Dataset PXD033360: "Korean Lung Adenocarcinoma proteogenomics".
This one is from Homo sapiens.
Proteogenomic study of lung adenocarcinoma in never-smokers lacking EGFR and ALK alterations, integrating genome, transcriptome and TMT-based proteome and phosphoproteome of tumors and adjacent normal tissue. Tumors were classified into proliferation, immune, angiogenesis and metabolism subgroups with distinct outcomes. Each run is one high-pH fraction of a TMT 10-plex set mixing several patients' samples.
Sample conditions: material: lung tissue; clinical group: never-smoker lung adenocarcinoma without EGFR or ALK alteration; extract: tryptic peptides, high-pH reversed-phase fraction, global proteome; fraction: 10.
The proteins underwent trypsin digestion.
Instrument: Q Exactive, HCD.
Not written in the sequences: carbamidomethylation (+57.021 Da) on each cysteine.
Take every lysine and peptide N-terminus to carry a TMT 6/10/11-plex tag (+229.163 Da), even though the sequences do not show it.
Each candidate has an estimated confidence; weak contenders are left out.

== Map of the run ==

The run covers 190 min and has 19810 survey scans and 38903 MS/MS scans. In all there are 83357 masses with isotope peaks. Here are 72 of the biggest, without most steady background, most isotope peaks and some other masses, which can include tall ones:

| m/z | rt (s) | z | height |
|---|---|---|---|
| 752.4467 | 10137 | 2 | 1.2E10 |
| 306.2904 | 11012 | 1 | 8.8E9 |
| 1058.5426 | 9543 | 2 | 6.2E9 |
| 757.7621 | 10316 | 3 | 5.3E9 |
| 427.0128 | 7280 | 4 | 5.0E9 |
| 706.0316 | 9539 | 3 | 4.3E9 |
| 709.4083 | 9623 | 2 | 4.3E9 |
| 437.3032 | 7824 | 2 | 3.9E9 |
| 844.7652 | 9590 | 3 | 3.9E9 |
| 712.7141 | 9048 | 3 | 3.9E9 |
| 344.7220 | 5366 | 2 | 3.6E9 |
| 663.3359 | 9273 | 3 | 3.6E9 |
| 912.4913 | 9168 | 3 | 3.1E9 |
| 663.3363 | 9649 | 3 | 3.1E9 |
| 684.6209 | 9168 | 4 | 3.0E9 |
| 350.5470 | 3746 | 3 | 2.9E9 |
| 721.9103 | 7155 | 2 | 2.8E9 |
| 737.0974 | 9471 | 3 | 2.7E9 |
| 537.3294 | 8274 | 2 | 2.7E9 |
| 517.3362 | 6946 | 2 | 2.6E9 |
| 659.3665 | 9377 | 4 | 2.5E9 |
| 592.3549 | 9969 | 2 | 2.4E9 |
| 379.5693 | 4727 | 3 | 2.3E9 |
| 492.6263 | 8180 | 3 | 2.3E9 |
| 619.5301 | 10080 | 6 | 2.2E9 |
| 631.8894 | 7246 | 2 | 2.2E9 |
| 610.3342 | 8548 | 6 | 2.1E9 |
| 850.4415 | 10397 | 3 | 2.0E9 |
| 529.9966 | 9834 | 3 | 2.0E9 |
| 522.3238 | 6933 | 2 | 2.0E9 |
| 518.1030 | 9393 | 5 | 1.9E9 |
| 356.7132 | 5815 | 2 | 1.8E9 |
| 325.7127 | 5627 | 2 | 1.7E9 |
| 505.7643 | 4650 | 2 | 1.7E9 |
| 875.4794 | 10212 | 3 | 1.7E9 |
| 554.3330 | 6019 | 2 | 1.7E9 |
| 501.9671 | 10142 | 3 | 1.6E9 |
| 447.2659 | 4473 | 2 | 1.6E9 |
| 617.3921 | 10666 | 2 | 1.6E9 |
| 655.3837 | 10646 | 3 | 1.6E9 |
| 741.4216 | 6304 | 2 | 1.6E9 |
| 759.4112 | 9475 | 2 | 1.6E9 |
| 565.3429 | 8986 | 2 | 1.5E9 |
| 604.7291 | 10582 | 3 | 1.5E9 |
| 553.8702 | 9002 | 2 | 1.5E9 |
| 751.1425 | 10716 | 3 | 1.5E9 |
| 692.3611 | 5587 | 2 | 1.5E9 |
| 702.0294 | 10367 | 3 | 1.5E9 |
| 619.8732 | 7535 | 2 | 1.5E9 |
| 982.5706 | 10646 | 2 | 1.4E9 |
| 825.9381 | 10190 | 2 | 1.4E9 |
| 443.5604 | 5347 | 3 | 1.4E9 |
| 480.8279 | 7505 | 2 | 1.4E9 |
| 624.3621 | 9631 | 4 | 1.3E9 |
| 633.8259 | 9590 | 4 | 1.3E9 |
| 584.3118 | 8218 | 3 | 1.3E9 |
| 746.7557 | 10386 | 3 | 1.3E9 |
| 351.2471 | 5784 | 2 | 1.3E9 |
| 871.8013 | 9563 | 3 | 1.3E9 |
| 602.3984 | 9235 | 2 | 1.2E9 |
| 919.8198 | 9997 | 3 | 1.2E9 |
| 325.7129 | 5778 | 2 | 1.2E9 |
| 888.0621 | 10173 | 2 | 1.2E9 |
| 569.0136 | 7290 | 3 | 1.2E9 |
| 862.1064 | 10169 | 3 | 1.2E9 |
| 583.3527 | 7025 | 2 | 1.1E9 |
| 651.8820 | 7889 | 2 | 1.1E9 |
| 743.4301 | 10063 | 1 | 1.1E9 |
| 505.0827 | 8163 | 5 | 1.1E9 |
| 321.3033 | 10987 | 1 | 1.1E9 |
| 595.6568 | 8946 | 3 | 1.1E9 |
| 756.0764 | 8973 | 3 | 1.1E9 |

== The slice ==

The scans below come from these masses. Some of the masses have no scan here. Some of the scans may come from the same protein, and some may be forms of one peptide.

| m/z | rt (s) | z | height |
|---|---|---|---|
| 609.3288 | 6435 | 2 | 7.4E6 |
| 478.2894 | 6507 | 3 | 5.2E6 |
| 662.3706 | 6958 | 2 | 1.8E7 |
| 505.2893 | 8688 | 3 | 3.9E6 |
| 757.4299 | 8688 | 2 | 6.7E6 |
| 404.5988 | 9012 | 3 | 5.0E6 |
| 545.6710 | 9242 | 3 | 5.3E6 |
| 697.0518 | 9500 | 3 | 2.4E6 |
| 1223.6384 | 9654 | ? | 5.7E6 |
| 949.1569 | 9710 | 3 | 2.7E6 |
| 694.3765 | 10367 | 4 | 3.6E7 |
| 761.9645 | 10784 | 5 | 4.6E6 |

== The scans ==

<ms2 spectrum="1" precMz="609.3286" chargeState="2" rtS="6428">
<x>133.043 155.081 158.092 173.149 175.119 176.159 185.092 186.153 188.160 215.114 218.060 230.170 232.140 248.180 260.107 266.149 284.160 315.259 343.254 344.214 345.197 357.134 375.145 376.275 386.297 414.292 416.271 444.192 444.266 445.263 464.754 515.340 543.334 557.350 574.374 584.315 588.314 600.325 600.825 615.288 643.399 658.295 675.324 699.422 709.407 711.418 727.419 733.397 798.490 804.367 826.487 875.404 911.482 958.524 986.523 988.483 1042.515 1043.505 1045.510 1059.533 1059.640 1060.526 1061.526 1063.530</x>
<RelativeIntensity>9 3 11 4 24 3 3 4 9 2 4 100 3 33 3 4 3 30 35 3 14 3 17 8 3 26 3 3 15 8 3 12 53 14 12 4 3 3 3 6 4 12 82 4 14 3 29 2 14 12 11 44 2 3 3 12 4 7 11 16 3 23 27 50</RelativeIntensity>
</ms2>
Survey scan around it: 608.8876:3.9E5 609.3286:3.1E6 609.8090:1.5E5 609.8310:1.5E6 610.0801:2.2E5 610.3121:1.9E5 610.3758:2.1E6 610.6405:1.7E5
Ions assigned: 175.119 [y1], 232.140 [y2], 675.324 [y6], 804.367 [y7], 875.404 [y8], 343.254 [b1], 414.292 [b2], 543.334 [b3], 727.419 [b5], 826.487 [b6], 986.523 [b7], 158.092 [y1-17], 215.114 [y2-17], 375.145 [y3-17], 658.295 [y6-17], 709.407 [b5-18], 315.259 [a1], 386.297 [a2], 515.340 [a3], 699.422 [a5], 798.490 [a6], 958.524 [a7], 600.325 [precursor-18(2+)], 185.092 [internal-PS], 218.060 [internal-CG], 260.107 [internal-VC], 266.149 [internal-PSV-18], 284.160 [internal-PSV], 444.192 [internal-PSVC], 133.043 [immonium C(cam)], 230.170 [whole tag], 600.825 [precursor-18(2+)+i]
Peptide call: IAEPSVCGR
Match probability: 0.99
Protein: DNA replication licensing factor MCM4 (MCM4, P33991)

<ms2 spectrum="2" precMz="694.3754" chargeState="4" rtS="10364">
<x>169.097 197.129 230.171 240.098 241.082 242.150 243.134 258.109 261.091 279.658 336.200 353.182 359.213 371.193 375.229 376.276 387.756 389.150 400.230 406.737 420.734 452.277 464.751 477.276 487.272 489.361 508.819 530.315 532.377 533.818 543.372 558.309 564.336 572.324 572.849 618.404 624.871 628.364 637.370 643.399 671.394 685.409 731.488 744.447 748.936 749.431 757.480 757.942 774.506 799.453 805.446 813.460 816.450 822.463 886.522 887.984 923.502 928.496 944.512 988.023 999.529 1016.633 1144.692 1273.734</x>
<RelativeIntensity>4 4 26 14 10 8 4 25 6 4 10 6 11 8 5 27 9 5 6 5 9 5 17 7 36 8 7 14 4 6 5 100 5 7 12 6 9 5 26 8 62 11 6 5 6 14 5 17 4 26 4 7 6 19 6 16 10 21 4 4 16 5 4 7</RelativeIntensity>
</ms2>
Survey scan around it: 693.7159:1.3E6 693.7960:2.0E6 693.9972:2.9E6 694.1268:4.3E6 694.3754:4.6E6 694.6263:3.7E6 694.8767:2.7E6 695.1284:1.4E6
Ions assigned: 376.276 [y1], 532.377 [y2], 774.506 [y4], 387.756 [y4(2+)], 452.277 [y5(2+)], 1016.633 [y6], 508.819 [y6(2+)], 1144.692 [y7], 572.849 [y7(2+)], 1273.734 [y8], 637.370 [y8(2+)], 757.942 [y10(2+)], 822.463 [y11(2+)], 887.984 [y12(2+)], 923.502 [y13(2+)], 988.023 [y14(2+)], 359.213 [b1], 487.272 [b2], 558.309 [b3], 671.394 [b4], 799.453 [b5], 928.496 [b6], 999.529 [b7], 757.480 [y4-17], 886.522 [y5-17], 564.336 [y7-17(2+)], 628.364 [y8-18(2+)], 748.936 [y10-18(2+)], 749.431 [y10-17(2+)], 813.460 [y11-18(2+)], 530.315 [a3], 643.399 [a4], 240.098 [internal-QE-18], 242.150 [internal-LQ], 243.134 [internal-LE], 258.109 [internal-QE], 261.091 [internal-ME], 353.182 [internal-LQE-18], 371.193 [internal-LQE], 389.150 [internal-MEQ], 230.171 [whole tag]
Peptide call: EQALQEAMEQLEQLELERK picked at isotope +1
Match probability: 0.99
Protein: Switch-associated protein 70 (SWAP70, Q9UH65)

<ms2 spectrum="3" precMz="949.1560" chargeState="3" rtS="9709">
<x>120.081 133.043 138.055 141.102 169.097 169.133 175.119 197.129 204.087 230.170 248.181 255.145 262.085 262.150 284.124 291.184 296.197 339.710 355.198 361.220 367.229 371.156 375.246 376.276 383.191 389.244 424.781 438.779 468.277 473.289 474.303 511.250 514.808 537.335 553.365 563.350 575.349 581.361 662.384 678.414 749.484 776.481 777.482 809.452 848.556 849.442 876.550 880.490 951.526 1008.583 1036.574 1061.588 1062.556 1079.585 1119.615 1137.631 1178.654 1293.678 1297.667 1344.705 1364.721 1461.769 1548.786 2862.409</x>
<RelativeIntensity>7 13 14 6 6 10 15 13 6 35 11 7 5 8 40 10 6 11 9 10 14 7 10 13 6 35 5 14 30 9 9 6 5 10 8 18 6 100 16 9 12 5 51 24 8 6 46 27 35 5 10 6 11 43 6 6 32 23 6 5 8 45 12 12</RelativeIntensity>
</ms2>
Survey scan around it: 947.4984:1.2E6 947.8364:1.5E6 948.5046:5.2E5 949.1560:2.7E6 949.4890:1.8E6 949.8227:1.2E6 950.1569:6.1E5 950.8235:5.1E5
Ions assigned: 175.119 [y1], 262.150 [y2], 361.220 [y3], 474.303 [y4], 575.349 [y5], 662.384 [y6], 809.452 [y7], 880.490 [y8], 951.526 [y9], 1079.585 [y10], 1178.654 [y11], 1293.678 [y12], 1364.721 [y13], 1461.769 [y14], 367.229 [b1], 468.277 [b2], 581.361 [b3], 291.184 [b3(2+)], 678.414 [b4], 339.710 [b4(2+)], 777.482 [b5], 389.244 [b5(2+)], 876.550 [b6], 438.779 [b6(2+)], 1036.574 [b7], 1137.631 [b8], 1297.667 [b9], 1062.556 [y10-17], 563.350 [b3-18], 1119.615 [b8-18], 553.365 [a3], 749.484 [a5], 848.556 [a6], 1008.583 [a7], 141.102 [internal-PA-28], 169.097 [internal-PA], 169.133 [internal-PV-28], 197.129 [internal-PV], 262.085 [internal-CT], 284.124 [internal-PAD], 296.197 [internal-PVV], 371.156 [internal-SPAD], 383.191 [internal-PADV], 511.250 [internal-PADVQ], 120.081 [immonium F], 133.043 [immonium C(cam)], 230.170 [whole tag]
Peptide call: HTLPVVCTCSPADVQAAFSTIVSR
Match probability: 0.99
Protein: Phosphofurin acidic cluster sorting protein 2 (PACS2, Q86VP3)

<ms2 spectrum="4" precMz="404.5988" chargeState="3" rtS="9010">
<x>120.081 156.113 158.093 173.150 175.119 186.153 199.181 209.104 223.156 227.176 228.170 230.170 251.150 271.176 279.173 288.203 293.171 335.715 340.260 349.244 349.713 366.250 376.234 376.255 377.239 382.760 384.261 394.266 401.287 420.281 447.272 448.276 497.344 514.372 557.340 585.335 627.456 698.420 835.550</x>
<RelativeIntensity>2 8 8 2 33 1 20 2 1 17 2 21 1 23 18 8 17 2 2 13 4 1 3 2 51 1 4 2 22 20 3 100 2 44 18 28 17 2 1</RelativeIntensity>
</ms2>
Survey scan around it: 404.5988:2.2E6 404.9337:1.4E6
Ions assigned: 175.119 [y1], 288.203 [y2], 401.287 [y3], 514.372 [y4], 627.456 [y5], 382.760 [y6(2+)], 835.550 [y7], 377.239 [b1], 448.276 [b2], 585.335 [b3], 293.171 [b3(2+)], 698.420 [b4], 349.713 [b4(2+)], 158.093 [y1-17], 271.176 [y2-17], 384.261 [y3-17], 497.344 [y4-17], 349.244 [a1], 420.281 [a2], 557.340 [a3], 199.181 [internal-LL-28], 209.104 [internal-AH], 223.156 [internal-HL-28], 227.176 [internal-LL], 251.150 [internal-HL], 340.260 [internal-LLI], 120.081 [immonium F], 230.170 [whole tag]
Peptide call: FAHLLILR
Match probability: 0.99
Protein: Alpha-1-acid glycoprotein 1 (ORM1, P02763)

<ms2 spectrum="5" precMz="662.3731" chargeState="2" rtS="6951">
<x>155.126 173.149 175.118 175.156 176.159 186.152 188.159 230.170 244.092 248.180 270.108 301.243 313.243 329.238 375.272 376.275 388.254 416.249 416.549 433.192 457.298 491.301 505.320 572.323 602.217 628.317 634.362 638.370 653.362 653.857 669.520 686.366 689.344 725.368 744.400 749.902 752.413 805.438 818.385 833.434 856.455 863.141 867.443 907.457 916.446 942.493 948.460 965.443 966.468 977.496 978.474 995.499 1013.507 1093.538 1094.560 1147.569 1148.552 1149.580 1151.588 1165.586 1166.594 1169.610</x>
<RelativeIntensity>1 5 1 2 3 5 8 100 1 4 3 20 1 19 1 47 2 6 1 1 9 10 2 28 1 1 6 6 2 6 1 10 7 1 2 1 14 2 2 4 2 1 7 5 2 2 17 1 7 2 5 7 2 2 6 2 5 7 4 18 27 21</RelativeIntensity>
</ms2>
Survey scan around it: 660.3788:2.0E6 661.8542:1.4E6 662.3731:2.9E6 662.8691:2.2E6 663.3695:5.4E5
Ions assigned: 376.275 [y1], 491.301 [y2], 638.370 [y3], 752.413 [y4], 867.443 [y5], 995.499 [y6], 329.238 [b1], 457.298 [b2], 572.323 [b3], 686.366 [b4], 833.434 [b5], 948.460 [b6], 977.496 [y6-18], 978.474 [y6-17], 301.243 [a1], 805.438 [a5], 653.362 [precursor-18(2+)], 653.857 [precursor-17(2+)], 244.092 [internal-QD], 230.170 [whole tag]
Peptide call: VQDNFDK
Match probability: 0.90
Protein: Switch-associated protein 70 (SWAP70, Q9UH65)

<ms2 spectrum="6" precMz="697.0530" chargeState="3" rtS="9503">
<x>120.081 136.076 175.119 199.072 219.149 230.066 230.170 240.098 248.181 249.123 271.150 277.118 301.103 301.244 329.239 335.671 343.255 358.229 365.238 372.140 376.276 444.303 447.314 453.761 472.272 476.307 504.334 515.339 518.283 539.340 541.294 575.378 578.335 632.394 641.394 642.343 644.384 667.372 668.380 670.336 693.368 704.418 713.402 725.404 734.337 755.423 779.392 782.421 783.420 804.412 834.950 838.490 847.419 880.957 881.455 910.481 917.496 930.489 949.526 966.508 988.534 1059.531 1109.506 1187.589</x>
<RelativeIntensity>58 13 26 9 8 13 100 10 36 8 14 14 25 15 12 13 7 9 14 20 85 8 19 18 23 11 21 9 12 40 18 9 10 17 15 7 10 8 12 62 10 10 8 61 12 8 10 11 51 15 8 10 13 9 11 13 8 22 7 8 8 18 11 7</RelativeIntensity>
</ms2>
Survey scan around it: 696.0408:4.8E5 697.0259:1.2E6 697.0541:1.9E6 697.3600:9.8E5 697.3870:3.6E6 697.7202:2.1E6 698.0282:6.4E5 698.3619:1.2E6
Ions assigned: 376.276 [y1], 504.334 [y2], 641.394 [y3], 713.402 [y10(2+)], 779.392 [b4], 1109.506 [b7], 120.081 [immonium F], 230.170 [whole tag]
Peptide call: TFWDNSELLLHQK
Match probability: 0.98
Protein: Zinc finger protein 3 homolog (ZFP3, Q96NJ6)

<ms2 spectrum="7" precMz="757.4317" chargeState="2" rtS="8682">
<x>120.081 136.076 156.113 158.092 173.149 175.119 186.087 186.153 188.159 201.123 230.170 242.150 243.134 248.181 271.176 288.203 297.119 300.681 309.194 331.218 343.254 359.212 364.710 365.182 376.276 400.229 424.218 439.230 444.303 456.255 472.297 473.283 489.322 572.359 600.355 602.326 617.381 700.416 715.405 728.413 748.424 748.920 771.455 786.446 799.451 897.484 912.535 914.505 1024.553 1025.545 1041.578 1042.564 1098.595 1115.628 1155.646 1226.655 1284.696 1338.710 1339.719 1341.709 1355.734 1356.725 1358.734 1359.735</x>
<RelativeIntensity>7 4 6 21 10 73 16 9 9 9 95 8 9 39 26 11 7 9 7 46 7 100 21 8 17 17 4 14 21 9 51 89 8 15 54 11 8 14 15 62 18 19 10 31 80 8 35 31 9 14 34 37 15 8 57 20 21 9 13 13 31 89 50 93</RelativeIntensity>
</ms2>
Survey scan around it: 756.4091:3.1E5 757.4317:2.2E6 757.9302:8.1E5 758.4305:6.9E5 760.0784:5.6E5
Ions assigned: 175.119 [y1], 288.203 [y2], 473.283 [y4], 602.326 [y5], 715.405 [y6], 786.446 [y7], 914.505 [y8], 1042.564 [y9], 1155.646 [y10], 359.212 [b1], 472.297 [b2], 600.355 [b3], 728.413 [b4], 799.451 [b5], 912.535 [b6], 1041.578 [b7], 1098.595 [b8], 1226.655 [b9], 158.092 [y1-17], 271.176 [y2-17], 456.255 [y4-17], 897.484 [y8-17], 1025.545 [y9-17], 1024.553 [b7-17], 331.218 [a1], 444.303 [a2], 572.359 [a3], 700.416 [a4], 771.455 [a5], 748.424 [precursor-18(2+)], 748.920 [precursor-17(2+)], 186.087 [internal-GQ], 242.150 [internal-LQ], 243.134 [internal-LE], 230.170 [whole tag]
Peptide call: ELQQALEGQLR
Match probability: 0.99
Protein: Differentially expressed in FDCP 6 homolog (DEF6, Q9H4E7)

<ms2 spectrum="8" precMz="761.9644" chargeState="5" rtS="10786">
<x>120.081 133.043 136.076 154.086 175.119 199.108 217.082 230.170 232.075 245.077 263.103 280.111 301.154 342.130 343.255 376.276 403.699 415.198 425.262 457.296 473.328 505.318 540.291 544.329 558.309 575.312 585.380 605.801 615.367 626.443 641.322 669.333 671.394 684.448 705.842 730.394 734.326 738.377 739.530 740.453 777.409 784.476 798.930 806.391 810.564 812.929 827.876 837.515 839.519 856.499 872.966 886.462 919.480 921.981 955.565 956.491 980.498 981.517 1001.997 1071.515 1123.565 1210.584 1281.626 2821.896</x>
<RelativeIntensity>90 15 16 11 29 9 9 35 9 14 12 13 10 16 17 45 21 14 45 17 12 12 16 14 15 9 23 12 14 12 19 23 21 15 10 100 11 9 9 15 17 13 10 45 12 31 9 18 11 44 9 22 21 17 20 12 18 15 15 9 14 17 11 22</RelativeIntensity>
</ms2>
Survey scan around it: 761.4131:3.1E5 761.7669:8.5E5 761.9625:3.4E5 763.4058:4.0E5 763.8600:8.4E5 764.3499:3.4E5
Ions assigned: 175.119 [y1], 425.262 [y3], 540.291 [y4], 669.333 [y5], 806.391 [y6], 403.699 [y6(2+)], 919.480 [y7], 1123.565 [y9], 605.801 [y10(2+)], 1281.626 [y11], 641.322 [y11(2+)], 705.842 [y12(2+)], 827.876 [y14(2+)], 343.255 [b1], 457.296 [b2], 615.367 [b4], 730.394 [b5], 956.491 [b7], 1071.515 [b8], 777.409 [b12(2+)], 812.929 [b13(2+)], 886.462 [b14(2+)], 921.981 [b15(2+)], 1001.997 [b16(2+)], 217.082 [internal-TD], 232.075 [internal-AC], 245.077 [internal-ED], 263.103 [internal-FD], 342.130 [internal-DPE], 120.081 [immonium F], 133.043 [immonium C(cam)], 230.170 [whole tag]
Peptide call: LNGTDPEDVIRNAFACFDEEASGFIHEDHLR picked at isotope +2
Match probability: 0.99
Protein: Myosin regulatory light polypeptide 9 (MYL9, P24844)

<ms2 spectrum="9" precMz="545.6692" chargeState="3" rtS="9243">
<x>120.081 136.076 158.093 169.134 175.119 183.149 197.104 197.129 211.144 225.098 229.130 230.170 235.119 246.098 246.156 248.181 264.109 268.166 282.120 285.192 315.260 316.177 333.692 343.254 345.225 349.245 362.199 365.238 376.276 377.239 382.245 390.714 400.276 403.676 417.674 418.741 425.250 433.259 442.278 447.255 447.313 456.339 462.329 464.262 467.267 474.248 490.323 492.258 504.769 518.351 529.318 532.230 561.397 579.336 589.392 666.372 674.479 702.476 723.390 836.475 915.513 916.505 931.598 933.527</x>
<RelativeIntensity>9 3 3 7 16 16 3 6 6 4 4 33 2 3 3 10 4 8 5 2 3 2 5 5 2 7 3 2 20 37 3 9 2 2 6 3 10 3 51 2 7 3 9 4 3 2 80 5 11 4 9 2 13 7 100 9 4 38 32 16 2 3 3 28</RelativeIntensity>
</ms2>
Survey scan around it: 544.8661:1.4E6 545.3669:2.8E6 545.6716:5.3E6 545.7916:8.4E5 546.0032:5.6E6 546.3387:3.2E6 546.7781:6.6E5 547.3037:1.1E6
Ions assigned: 175.119 [y1], 246.156 [y2], 345.225 [y3], 442.278 [y4], 579.336 [y5], 666.372 [y6], 723.390 [y7], 362.199 [y7(2+)], 836.475 [y8], 418.741 [y8(2+)], 933.527 [y9], 467.267 [y9(2+)], 377.239 [b1], 490.323 [b2], 589.392 [b3], 702.476 [b4], 158.093 [y1-17], 229.130 [y2-17], 425.250 [y4-17], 915.513 [y9-18], 916.505 [y9-17], 349.245 [a1], 462.329 [a2], 561.397 [a3], 674.479 [a4], 169.134 [internal-PV-28], 183.149 [internal-IP-28], 197.104 [internal-SH-28], 197.129 [internal-PV], 211.144 [internal-IP], 225.098 [internal-SH], 235.119 [internal-HP], 264.109 [internal-GSH-18], 268.166 [internal-PLG], 282.120 [internal-GSH], 492.258 [internal-PLGSH], 120.081 [immonium F], 230.170 [whole tag]
Peptide call: FLVIPLGSHPVAR
Match probability: 0.99
Protein: Phosphofurin acidic cluster sorting protein 2 (PACS2, Q86VP3)

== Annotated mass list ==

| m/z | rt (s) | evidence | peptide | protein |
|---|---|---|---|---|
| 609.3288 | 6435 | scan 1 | IAEPSVCGR | MCM4 |
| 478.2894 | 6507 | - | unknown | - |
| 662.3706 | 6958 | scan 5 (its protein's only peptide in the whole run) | VQDNFDK | SWAP70 (rests on one peptide) |
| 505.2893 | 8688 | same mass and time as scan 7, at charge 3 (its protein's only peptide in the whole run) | ELQQALEGQLR | DEF6 (rests on one peptide) |
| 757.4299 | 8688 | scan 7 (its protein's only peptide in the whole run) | ELQQALEGQLR | DEF6 (rests on one peptide) |
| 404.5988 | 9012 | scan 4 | FAHLLILR | ORM1 |
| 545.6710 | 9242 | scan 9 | FLVIPLGSHPVAR | PACS2 |
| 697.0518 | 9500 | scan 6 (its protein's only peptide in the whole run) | TFWDNSELLLHQK | ZFP3 (rests on one peptide) |
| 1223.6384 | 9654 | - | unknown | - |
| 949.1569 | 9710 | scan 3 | HTLPVVCTCSPADVQAAFSTIVSR | PACS2 |
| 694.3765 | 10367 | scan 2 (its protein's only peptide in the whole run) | EQALQEAMEQLEQLELERK picked at isotope +1 | SWAP70 (rests on one peptide) |
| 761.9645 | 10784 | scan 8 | LNGTDPEDVIRNAFACFDEEASGFIHEDHLR picked at isotope +2 | MYL9 |

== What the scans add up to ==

- Scans 2 and 5: 2 peptides of Switch-associated protein 70 (SWAP70, Q9UH65). These scans cover residues 81-87 and 493-511 of its 585 residues.
- Scans 3 and 9: 2 peptides of Phosphofurin acidic cluster sorting protein 2 (PACS2, Q86VP3). These scans cover residues 511-534 and 584-596 of its 889 residues.